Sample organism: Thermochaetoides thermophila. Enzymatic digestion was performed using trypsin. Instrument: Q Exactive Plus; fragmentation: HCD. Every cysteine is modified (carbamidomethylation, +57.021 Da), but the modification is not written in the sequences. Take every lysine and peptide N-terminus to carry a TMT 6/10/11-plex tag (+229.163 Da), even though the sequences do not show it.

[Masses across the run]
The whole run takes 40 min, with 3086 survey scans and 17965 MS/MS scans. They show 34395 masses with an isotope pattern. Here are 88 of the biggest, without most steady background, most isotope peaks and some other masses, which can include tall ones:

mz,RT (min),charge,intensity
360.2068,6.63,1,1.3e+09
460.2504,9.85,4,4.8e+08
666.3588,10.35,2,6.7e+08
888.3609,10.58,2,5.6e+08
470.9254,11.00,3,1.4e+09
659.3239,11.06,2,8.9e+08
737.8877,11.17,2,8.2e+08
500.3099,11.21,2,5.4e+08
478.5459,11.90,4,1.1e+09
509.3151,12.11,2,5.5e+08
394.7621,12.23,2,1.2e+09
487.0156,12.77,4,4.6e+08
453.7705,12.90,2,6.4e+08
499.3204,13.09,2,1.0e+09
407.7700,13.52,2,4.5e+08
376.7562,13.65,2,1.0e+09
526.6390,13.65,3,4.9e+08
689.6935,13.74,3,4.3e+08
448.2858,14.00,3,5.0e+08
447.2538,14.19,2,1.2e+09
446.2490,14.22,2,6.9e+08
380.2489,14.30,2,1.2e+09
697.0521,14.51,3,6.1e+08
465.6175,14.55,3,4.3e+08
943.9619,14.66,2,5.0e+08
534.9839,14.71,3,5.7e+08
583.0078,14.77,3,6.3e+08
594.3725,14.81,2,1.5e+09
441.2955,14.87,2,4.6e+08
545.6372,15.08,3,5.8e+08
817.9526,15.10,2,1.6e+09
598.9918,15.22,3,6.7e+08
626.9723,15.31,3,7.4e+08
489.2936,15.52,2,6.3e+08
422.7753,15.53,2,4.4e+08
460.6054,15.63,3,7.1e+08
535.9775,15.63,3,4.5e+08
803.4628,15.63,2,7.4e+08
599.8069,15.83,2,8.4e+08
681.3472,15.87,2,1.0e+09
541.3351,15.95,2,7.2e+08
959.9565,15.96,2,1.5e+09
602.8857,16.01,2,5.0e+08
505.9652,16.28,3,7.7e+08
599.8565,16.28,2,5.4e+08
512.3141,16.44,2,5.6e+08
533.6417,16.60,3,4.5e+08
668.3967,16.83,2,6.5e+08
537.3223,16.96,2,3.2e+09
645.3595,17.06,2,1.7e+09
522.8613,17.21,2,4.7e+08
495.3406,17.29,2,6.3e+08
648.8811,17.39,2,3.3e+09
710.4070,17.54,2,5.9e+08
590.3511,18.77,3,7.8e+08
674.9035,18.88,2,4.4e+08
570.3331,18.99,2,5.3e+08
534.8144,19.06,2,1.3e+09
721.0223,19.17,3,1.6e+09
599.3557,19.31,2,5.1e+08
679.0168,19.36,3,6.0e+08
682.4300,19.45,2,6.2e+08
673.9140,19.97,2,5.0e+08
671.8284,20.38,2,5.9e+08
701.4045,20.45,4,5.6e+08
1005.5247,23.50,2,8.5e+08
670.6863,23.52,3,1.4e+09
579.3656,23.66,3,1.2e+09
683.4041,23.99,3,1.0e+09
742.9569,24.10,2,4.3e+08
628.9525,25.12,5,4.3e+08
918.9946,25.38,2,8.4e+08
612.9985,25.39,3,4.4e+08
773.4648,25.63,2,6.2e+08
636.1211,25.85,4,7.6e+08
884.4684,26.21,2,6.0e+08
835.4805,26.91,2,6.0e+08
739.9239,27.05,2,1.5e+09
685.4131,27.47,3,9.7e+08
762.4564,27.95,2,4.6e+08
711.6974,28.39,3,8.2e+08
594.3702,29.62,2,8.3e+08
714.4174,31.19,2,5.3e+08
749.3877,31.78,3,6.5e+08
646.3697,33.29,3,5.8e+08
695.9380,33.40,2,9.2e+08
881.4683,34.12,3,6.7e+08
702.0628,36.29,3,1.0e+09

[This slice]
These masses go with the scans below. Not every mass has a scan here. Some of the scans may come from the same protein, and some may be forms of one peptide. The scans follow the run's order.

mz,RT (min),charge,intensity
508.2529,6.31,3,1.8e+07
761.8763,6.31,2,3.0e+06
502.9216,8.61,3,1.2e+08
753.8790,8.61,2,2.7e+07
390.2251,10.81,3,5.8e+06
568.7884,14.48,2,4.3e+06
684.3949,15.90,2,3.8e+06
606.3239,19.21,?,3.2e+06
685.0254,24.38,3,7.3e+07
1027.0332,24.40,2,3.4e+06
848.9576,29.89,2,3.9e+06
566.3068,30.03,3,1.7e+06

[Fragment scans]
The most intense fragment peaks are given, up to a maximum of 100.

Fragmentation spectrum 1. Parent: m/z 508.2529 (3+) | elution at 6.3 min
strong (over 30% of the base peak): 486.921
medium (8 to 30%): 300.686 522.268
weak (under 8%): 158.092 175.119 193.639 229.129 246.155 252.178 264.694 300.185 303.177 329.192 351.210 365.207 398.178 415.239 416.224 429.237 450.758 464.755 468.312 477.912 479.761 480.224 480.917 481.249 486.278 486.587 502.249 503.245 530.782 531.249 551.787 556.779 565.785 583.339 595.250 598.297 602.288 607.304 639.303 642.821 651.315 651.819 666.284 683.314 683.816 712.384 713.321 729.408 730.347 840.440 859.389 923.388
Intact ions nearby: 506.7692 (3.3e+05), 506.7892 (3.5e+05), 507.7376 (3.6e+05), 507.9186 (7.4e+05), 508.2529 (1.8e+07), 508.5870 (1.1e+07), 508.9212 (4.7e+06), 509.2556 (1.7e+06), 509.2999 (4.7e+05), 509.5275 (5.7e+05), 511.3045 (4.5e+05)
Top candidate: RVDEQADSM[Oxidation]AR 0.99
Peak labels: 486.921 -> prec-CH4SO+++; 300.686 -> b3++; 522.268 -> b7++; 416.224 -> y4-CH4SO; 859.389 -> y8-CH4SO; 565.785 -> b8++; 583.339 -> b3-NH3; 602.288 -> y6-CH4SO; 531.249 -> y5-CH4SO; 175.119 -> y1; 365.207 -> b4++; 429.237 -> b5++; 480.224 -> y4; 712.384 -> b4-NH3; 730.347 -> y7-CH4SO; 595.250 -> y5; 502.249 -> prec-H2O+++; 464.755 -> b6++; 666.284 -> y6; 639.303 -> b9++; 158.092 -> y1-NH3; 556.779 -> b8-H2O++; 923.388 -> y8; 468.312 -> b2-NH3; 246.155 -> y2; 729.408 -> b4; 229.129 -> y2-NH3; 193.639 -> b1++; 840.440 -> b5-NH3; 329.192 -> y3-CH4SO

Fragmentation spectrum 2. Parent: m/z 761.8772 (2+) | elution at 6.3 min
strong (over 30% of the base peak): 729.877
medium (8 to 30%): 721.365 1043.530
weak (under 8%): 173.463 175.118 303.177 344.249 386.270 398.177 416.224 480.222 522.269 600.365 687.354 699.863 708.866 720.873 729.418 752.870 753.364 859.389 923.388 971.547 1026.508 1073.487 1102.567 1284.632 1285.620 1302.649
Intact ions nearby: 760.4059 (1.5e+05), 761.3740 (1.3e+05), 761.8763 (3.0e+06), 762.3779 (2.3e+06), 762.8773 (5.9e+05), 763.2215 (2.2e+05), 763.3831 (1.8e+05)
The same neutral mass as scan 1, in a different charge state and at about the same time. The peaks in common include scan 1's b7++, y1, y4 and y8.
Top candidate: RVDEQADSM[Oxidation]AR 0.99
Peak labels: 729.877 -> prec-CH4SO++; 1043.530 -> b7; 753.364 -> prec-NH3++; 416.224 -> y4-CH4SO; 600.365 -> b3; 859.389 -> y8-CH4SO; 480.222 -> y4; 175.118 -> y1; 752.870 -> prec-H2O++; 1073.487 -> y10-CH4SO; 386.270 -> b1; 522.269 -> b7++; 1026.508 -> b7-NH3; 923.388 -> y8; 1284.632 -> b10-CH4SO

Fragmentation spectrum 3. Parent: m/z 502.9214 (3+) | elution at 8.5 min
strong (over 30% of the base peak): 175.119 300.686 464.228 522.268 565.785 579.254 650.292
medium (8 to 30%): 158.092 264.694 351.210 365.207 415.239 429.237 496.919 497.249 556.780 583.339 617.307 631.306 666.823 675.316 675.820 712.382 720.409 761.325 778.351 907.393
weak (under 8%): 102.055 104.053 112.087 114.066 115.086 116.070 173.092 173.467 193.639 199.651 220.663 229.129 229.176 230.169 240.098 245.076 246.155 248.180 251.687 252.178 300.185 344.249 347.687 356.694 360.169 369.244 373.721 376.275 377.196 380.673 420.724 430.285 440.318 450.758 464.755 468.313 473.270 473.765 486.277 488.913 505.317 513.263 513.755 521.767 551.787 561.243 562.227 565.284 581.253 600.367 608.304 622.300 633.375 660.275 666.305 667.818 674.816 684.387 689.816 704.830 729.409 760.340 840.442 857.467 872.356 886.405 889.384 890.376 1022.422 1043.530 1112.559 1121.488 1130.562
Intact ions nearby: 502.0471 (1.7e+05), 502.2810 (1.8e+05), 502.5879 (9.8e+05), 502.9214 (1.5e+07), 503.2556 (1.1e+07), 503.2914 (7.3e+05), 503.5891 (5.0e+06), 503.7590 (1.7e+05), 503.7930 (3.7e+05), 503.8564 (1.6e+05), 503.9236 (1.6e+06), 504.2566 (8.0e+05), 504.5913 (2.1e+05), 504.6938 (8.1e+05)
Compared with scan 1, the neutral mass is about 15.99 Da lighter. Shared peaks include that scan's b4, b4++, b5++, b6++, b7++, b8++, y1 and y2. Shifted by that mass, divided by the ion's charge: that scan's b9++ to 631.306, y4 to 464.228, y5 to 579.254, y6 to 650.292, y8 to 907.393.
Top candidate: RVDEQADSMAR 0.99
Peak labels: 300.686 -> b3++; 522.268 -> b7++; 464.228 -> y4; 565.785 -> b8++; 579.254 -> y5; 175.119 -> y1; 650.292 -> y6; 907.393 -> y8; 583.339 -> b3-NH3; 631.306 -> b9++; 497.249 -> prec-NH3+++; 429.237 -> b5++; 712.382 -> b4-NH3; 365.207 -> b4++; 778.351 -> y7; 666.823 -> b10++; 496.919 -> prec-H2O+++; 556.780 -> b8-H2O++; 158.092 -> y1-NH3; 761.325 -> y7-NH3; 468.313 -> b2-NH3; 104.053 -> immonium M; 229.129 -> y2-NH3; 729.409 -> b4; 464.755 -> b6++; 377.196 -> y3; 193.639 -> b1++; 246.155 -> y2; 622.300 -> b9-H2O++; 1130.562 -> b8; 840.442 -> b5-NH3; 112.087 -> immonium R-NH3; 889.384 -> y8-H2O; 600.367 -> b3; 102.055 -> immonium E; 356.694 -> b4-NH3++; 1043.530 -> b7; 1022.422 -> y9; 1121.488 -> y10; 380.673 -> y7-H2O++; 561.243 -> y10++; 857.467 -> b5; 562.227 -> y5-NH3; 230.169 -> whole tag; 760.340 -> y7-H2O; 513.263 -> b7-H2O++; 360.169 -> y3-NH3; 513.755 -> b7-NH3++; 420.724 -> b5-NH3++; 1112.559 -> b8-H2O; 245.076 -> int. DE

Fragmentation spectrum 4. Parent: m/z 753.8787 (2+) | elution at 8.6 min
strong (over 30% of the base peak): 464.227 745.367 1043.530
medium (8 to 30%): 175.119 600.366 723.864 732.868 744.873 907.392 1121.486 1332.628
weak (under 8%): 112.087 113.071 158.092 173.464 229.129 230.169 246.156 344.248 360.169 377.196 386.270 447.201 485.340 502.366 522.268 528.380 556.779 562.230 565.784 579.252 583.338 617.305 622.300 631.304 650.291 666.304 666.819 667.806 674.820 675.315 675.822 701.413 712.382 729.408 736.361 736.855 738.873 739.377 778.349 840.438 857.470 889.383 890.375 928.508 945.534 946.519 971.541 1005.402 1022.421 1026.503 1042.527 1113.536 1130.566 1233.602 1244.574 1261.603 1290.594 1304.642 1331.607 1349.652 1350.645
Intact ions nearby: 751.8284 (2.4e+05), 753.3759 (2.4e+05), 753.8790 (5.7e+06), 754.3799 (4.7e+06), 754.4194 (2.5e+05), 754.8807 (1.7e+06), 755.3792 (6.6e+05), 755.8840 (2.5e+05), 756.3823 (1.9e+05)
Same neutral mass as scan 3, at another charge and at about the same time. The peaks in common include scan 3's y3, y4, y5, y6, y7, y8, y9 and y10.
Top candidate: RVDEQADSMAR 0.99
Peak labels: 745.367 -> prec-NH3++; 464.227 -> y4; 1043.530 -> b7; 600.366 -> b3; 907.392 -> y8; 744.873 -> prec-H2O++; 175.119 -> y1; 1121.486 -> y10; 1332.628 -> b10; 522.268 -> b7++; 778.349 -> y7; 1026.503 -> b7-NH3; 386.270 -> b1; 666.819 -> b10++; 1304.642 -> a10; 565.784 -> b8++; 729.408 -> b4; 1022.421 -> y9; 583.338 -> b3-NH3; 631.304 -> b9++; 229.129 -> y2-NH3; 1261.603 -> b9; 230.169 -> whole tag; 889.383 -> y8-H2O; 857.470 -> b5; 1130.566 -> b8; 928.508 -> b6; 1233.602 -> a9; 622.300 -> b9-H2O++; 158.092 -> y1-NH3; 485.340 -> b2; 650.291 -> y6; 1113.536 -> b8-NH3; 112.087 -> immonium R-NH3; 840.438 -> b5-NH3; 579.252 -> y5; 556.779 -> b8-H2O++; 712.382 -> b4-NH3; 562.230 -> y5-NH3; 377.196 -> y3; 1244.574 -> b9-NH3; 246.156 -> y2; 360.169 -> y3-NH3; 701.413 -> a4; 447.201 -> y4-NH3

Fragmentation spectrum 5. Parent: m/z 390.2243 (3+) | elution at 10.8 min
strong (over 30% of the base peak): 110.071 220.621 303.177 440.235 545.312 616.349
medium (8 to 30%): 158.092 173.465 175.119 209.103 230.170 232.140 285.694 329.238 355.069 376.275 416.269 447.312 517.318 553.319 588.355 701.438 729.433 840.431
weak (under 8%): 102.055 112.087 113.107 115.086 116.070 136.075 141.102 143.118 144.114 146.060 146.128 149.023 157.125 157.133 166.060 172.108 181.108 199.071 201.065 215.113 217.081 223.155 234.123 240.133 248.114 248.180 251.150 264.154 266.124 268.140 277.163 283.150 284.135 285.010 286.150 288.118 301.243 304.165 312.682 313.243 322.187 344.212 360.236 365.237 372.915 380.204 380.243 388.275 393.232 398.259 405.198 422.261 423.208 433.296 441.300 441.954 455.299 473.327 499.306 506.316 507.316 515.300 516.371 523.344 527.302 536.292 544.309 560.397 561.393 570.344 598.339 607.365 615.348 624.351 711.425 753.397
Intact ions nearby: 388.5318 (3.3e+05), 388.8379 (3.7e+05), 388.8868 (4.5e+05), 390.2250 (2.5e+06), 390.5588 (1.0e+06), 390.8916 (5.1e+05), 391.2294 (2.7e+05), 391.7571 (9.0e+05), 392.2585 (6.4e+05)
Top candidate: VSEALHAGR 0.99
Peak labels: 545.312 -> b3; 616.349 -> b4; 110.071 -> immonium H; 303.177 -> y3; 440.235 -> y4; 220.621 -> y4++; 175.119 -> y1; 729.433 -> b5; 230.170 -> whole tag; 416.269 -> b2; 517.318 -> a3; 588.355 -> a4; 209.103 -> int. HA; 329.238 -> b1; 232.140 -> y2; 553.319 -> y5; 158.092 -> y1-NH3; 701.438 -> a5; 840.431 -> y8; 398.259 -> b2-H2O; 301.243 -> a1; 286.150 -> y3-NH3; 215.113 -> y2-NH3; 423.208 -> y4-NH3; 181.108 -> int. HA-CO; 624.351 -> y6; 251.150 -> int. LH; 527.302 -> b3-H2O; 112.087 -> immonium R-NH3; 277.163 -> y5++; 388.275 -> a2; 223.155 -> int. LH-CO; 102.055 -> immonium E; 598.339 -> b4-H2O; 288.118 -> int. SEA; 322.187 -> int. ALH; 304.165 -> y6-NH3++; 199.071 -> int. SE-H2O; 753.397 -> y7; 266.124 -> int. HAG; 536.292 -> y5-NH3; 312.682 -> y6++; 217.081 -> int. SE; 711.425 -> b5-H2O

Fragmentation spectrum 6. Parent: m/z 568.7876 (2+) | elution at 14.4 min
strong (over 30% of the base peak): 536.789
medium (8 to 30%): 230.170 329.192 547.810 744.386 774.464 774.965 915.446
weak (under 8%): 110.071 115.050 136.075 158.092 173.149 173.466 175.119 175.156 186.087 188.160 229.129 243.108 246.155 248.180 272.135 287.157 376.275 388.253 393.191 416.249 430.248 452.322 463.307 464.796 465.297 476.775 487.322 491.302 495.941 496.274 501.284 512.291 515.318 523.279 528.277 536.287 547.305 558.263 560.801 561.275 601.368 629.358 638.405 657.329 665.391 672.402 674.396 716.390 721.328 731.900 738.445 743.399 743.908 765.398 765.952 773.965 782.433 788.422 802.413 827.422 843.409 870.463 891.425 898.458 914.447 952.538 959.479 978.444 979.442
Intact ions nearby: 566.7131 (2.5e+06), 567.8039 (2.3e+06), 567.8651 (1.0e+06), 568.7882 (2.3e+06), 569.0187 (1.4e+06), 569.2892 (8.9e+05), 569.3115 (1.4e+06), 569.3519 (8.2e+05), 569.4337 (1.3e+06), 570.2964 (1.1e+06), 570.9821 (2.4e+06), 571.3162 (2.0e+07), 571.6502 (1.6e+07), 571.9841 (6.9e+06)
Top candidate: WVNDM[Oxidation]AR 0.90
Peak labels: 536.789 -> prec-CH4SO++; 744.386 -> b4; 230.170 -> whole tag; 329.192 -> y3-CH4SO; 175.119 -> y1; 716.390 -> a4; 416.249 -> b1; 657.329 -> y6-CH4SO; 388.253 -> a1; 827.422 -> b5-CH4SO; 515.318 -> b2; 158.092 -> y1-NH3; 393.191 -> y3; 246.155 -> y2; 898.458 -> b6-CH4SO; 629.358 -> b3; 601.368 -> a3; 558.263 -> y5-CH4SO; 891.425 -> b5; 721.328 -> y6; 487.322 -> a2; 229.129 -> y2-NH3

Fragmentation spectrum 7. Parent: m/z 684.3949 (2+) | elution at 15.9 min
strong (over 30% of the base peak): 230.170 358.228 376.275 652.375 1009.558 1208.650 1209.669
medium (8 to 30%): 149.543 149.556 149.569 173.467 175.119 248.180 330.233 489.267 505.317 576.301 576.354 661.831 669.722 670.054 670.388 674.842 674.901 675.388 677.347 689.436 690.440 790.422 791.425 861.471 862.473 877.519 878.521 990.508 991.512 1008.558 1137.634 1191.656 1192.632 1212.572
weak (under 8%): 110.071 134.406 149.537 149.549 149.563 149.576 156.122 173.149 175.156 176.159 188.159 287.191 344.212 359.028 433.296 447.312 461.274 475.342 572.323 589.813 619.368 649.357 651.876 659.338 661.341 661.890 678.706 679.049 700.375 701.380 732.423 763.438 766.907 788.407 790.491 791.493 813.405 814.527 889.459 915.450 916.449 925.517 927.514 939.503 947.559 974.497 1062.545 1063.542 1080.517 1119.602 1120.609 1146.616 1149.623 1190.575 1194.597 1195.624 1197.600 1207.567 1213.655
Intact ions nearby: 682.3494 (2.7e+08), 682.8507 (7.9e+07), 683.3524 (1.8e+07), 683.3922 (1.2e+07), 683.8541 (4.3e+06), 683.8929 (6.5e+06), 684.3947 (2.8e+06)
Top candidate: QMSTLAEK picked at isotope +2 0.99
Peak labels: 230.170 -> whole tag; 358.228 -> b1; 376.275 -> y1; 1009.558 -> y7 M+1; 878.521 -> y6 M+1; 991.512 -> b7 M+1; 576.354 -> y3; 791.425 -> b5 M+1; 862.473 -> b6 M+1; 489.267 -> b2; 877.519 -> y6; 330.233 -> a1; 677.347 -> b4; 576.301 -> b3; 1008.558 -> y7; 505.317 -> y2; 861.471 -> b6; 790.422 -> b5; 690.440 -> y4 M+1; 990.508 -> b7; 689.436 -> y4; 791.493 -> y5 M+1; 790.491 -> y5; 659.338 -> b4-H2O; 461.274 -> a2; 649.357 -> a4

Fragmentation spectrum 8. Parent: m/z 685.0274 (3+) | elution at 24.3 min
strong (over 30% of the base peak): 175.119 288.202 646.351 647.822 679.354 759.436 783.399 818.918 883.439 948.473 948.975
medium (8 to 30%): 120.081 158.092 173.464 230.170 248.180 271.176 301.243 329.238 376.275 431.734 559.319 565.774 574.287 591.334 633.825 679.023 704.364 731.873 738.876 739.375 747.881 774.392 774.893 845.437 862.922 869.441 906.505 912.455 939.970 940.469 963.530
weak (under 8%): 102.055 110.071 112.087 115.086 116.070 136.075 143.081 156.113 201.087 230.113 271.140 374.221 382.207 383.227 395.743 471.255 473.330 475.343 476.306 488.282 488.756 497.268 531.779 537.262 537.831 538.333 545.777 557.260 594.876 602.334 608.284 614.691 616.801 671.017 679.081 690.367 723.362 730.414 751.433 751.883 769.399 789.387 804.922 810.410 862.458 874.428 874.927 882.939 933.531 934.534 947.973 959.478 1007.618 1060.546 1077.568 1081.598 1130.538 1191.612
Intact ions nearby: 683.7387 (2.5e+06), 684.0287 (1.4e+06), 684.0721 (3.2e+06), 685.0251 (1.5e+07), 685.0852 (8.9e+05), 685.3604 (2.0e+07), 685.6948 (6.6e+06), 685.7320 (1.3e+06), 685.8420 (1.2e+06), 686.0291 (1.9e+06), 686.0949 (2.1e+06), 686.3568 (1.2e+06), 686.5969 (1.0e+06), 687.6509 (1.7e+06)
Top candidate: VFDRDNNGFISAAELR 0.99
Peak labels: 288.202 -> y2; 883.439 -> b14++; 646.351 -> y6; 175.119 -> y1; 818.918 -> b13++; 783.399 -> b12++; 679.354 -> prec-NH3+++; 759.436 -> y7; 647.822 -> b9++; 731.873 -> y13++; 747.881 -> b11++; 230.170 -> whole tag; 591.334 -> b3; 704.364 -> b10++; 862.922 -> y15++; 679.023 -> prec-H2O+++; 120.081 -> immonium F; 431.734 -> b5++; 963.530 -> y9; 774.893 -> b12-H2O++ M+1; 271.176 -> y2-NH3; 559.319 -> y5; 329.238 -> b1; 739.375 -> b11-H2O++ M+1; 738.876 -> b11-H2O++; 774.392 -> b12-H2O++; 906.505 -> y8; 574.287 -> b8++; 565.774 -> b8-NH3++; 158.092 -> y1-NH3; 301.243 -> a1; 845.437 -> b5-NH3; 1191.612 -> y11; 488.282 -> y4; 476.306 -> b2; 545.777 -> b7++; 1130.538 -> b8-NH3; 959.478 -> b6-NH3; 1077.568 -> y10; 730.414 -> b4-NH3; 874.927 -> b14-NH3++; 115.086 -> int. AA-CO; 723.362 -> y13-NH3++; 374.221 -> b4++; 488.756 -> b6++; 112.087 -> immonium R-NH3; 201.087 -> int. AE; 789.387 -> y14++; 810.410 -> b13-NH3++; 102.055 -> immonium E; 230.113 -> int. SAA; 143.081 -> int. AA; 862.458 -> b5; 1060.546 -> y10-NH3; 537.262 -> b7-NH3++; 874.428 -> b14-H2O++; 471.255 -> y4-NH3

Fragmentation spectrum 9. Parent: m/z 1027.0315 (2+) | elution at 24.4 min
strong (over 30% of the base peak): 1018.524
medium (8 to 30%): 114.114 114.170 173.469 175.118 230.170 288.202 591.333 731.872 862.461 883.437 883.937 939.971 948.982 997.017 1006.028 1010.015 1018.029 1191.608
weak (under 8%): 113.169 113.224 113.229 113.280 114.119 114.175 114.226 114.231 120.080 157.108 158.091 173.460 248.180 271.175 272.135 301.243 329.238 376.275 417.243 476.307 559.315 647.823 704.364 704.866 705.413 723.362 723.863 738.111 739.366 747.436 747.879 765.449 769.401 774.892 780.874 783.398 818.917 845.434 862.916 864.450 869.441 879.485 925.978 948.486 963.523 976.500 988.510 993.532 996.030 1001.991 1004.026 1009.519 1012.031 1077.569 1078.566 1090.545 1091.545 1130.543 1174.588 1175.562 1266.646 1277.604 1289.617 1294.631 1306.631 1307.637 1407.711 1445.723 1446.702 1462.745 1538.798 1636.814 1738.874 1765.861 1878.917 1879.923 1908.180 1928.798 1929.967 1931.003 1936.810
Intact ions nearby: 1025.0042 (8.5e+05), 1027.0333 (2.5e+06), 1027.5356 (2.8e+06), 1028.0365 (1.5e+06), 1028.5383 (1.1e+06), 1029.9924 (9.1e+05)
The same neutral mass as scan 8, at another charge and at about the same time. Recurring here: scan 8's y1, y2, y5, y9, y10, y11, y13++ and y15++.
Top candidate: VFDRDNNGFISAAELR 0.99
Peak labels: 1018.524 -> prec-NH3++; 288.202 -> y2; 731.872 -> y13++; 175.118 -> y1; 1018.029 -> prec-H2O++; 883.937 -> b14++ M+1; 862.461 -> b5; 591.333 -> b3; 1191.608 -> y11; 230.170 -> whole tag; 883.437 -> b14++; 939.971 -> b15++; 1765.861 -> b14; 329.238 -> b1; 1307.637 -> y12 M+1; 1306.631 -> y12; 783.398 -> b12++; 818.917 -> b13++; 845.434 -> b5-NH3; 747.879 -> b11++; 301.243 -> a1; 1462.745 -> y13; 271.175 -> y2-NH3; 158.091 -> y1-NH3; 963.523 -> y9; 723.863 -> y13-NH3++ M+1; 1174.588 -> y11-NH3; 704.866 -> b10++ M+1; 862.916 -> y15++; 774.892 -> b12-NH3++; 747.436 -> b4; 723.362 -> y13-NH3++; 1277.604 -> b9-NH3; 1078.566 -> y10 M+1; 476.307 -> b2; 647.823 -> b9++; 780.874 -> y14-NH3++; 1636.814 -> b13; 739.366 -> b11-NH3++; 1445.723 -> y13-NH3; 976.500 -> b6; 1289.617 -> y12-NH3; 157.108 -> y1-H2O; 1091.545 -> b7 M+1; 1077.569 -> y10; 1266.646 -> a9; 1407.711 -> b10; 704.364 -> b10++; 120.080 -> immonium F; 1130.543 -> b8-NH3; 559.315 -> y5; 417.243 -> y3; 1294.631 -> b9; 272.135 -> int. DR; 1090.545 -> b7

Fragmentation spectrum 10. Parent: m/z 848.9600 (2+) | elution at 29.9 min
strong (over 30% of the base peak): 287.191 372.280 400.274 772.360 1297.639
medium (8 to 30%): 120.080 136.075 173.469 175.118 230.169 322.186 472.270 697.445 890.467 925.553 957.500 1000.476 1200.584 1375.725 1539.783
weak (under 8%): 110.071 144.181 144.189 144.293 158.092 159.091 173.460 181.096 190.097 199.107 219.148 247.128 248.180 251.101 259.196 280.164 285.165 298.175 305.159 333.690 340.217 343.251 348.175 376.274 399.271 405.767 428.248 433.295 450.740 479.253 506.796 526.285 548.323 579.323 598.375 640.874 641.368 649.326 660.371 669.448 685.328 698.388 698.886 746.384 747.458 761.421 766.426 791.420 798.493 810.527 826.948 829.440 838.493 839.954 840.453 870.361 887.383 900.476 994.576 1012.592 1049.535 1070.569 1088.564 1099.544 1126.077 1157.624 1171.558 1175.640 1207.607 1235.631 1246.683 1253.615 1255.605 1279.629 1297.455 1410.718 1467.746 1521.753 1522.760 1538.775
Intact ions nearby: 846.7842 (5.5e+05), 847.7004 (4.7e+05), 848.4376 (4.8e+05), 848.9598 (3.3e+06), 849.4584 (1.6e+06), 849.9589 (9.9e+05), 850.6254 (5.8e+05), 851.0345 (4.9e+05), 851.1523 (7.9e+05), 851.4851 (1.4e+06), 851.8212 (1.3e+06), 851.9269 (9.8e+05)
Top candidate: GIPTVIDSYAEFR 0.99
Peak labels: 1297.639 -> y11; 400.274 -> b2; 372.280 -> a2; 772.360 -> y6; 287.191 -> b1; 322.186 -> y2; 230.169 -> whole tag; 925.553 -> b7; 175.118 -> y1; 697.445 -> b5; 136.075 -> immonium Y; 120.080 -> immonium F; 1000.476 -> y8; 1375.725 -> b11; 1200.584 -> y10; 598.375 -> b4; 1012.592 -> b8; 887.383 -> y7; 840.453 -> prec-H2O++ M+1; 839.954 -> prec-H2O++; 1099.544 -> y9; 1279.629 -> y11-H2O; 1246.683 -> b10; 305.159 -> y2-NH3; 810.527 -> b6; 1410.718 -> y12; 158.092 -> y1-NH3; 526.285 -> int. PTVID; 669.448 -> a5; 649.326 -> y11++; 181.096 -> int. PT-H2O; 1175.640 -> b9; 259.196 -> a1; 994.576 -> b8-H2O; 199.107 -> int. PT; 298.175 -> int. PTV; 251.101 -> int. SY; 870.361 -> y7-NH3; 280.164 -> int. PTV-H2O; 685.328 -> y5

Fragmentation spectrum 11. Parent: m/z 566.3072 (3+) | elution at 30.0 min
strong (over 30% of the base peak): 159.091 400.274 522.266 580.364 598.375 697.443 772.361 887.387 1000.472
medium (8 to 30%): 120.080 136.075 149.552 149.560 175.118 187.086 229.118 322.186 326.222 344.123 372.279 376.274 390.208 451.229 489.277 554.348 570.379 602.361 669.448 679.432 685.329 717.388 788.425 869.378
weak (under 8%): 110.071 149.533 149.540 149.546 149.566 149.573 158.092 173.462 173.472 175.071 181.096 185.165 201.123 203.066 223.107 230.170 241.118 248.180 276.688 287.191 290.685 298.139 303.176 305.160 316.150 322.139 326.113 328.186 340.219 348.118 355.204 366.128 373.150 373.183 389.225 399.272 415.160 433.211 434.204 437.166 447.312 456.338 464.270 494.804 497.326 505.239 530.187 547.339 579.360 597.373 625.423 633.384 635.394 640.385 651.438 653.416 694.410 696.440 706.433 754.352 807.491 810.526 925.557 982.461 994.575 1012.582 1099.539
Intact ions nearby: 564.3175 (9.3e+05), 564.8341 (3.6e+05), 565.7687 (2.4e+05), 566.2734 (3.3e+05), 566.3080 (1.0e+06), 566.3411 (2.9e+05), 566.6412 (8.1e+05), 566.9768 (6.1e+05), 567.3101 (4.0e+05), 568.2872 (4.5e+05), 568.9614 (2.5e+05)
The same neutral mass as scan 10, at another charge and at about the same time. Shared peaks include that scan's b8, y1, y2, y5, y6, y7, y8 and y9.
Top candidate: GIPTVIDSYAEFR 0.99
Peak labels: 887.387 -> y7; 697.443 -> b5; 598.375 -> b4; 772.361 -> y6; 580.364 -> b4-H2O; 400.274 -> b2; 522.266 -> y4; 1000.472 -> y8; 322.186 -> y2; 669.448 -> a5; 685.329 -> y5; 136.075 -> immonium Y; 175.118 -> y1; 869.378 -> y7-H2O; 372.279 -> a2; 229.118 -> int. ID; 679.432 -> b5-H2O; 120.080 -> immonium F; 570.379 -> a4; 451.229 -> y3; 982.461 -> y8-H2O; 305.160 -> y2-NH3; 994.575 -> b8-H2O; 230.170 -> whole tag; 287.191 -> b1; 925.557 -> b7; 810.526 -> b6; 158.092 -> y1-NH3; 201.123 -> int. TV; 348.118 -> int. DSY-H2O; 1012.582 -> b8; 298.139 -> int. IDS-H2O; 1099.539 -> y9; 754.352 -> y6-H2O; 505.239 -> y4-NH3; 437.166 -> int. DSYA; 203.066 -> int. DS; 316.150 -> int. IDS; 322.139 -> int. SYA; 175.071 -> int. DS-CO; 434.204 -> y3-NH3; 328.186 -> int. VID; 497.326 -> b3; 366.128 -> int. DSY
Likely also present: APLEHLLFGNK [z=3] - 376.274 -> y1; 547.339 -> y3; 640.385 -> b4; 694.410 -> y4; 807.491 -> y5

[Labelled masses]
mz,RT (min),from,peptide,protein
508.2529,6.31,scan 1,RVDEQADSM[Oxidation]AR,Trehalose synthase-like protein (G0S338)
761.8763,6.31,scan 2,RVDEQADSM[Oxidation]AR,Trehalose synthase-like protein (G0S338)
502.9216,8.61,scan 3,RVDEQADSMAR,Trehalose synthase-like protein (G0S338)
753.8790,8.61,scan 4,RVDEQADSMAR,Trehalose synthase-like protein (G0S338)
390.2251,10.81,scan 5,VSEALHAGR,Trehalose synthase-like protein (G0S338)
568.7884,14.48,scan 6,WVNDM[Oxidation]AR,Trehalose synthase-like protein (G0S338)
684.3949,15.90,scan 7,QMSTLAEK picked at isotope +2,Trehalose synthase-like protein (G0S338)
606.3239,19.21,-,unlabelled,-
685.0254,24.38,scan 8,VFDRDNNGFISAAELR,Calmodulin (G0SGW8)
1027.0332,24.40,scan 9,VFDRDNNGFISAAELR,Calmodulin (G0SGW8)
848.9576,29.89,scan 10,GIPTVIDSYAEFR,Trehalose synthase-like protein (G0S338)
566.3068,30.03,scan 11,GIPTVIDSYAEFR,Trehalose synthase-like protein (G0S338)

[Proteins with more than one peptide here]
- Scans 1, 2, 3, 4, 5, 6, 7, 10 and 11: 5 peptides of Trehalose synthase-like protein (CTHT_0019540, G0S338, Chaetomium thermophilum). These scans cover residues 338-345, 469-479, 781-793, 877-885 and 980-986 of its 1039 residues.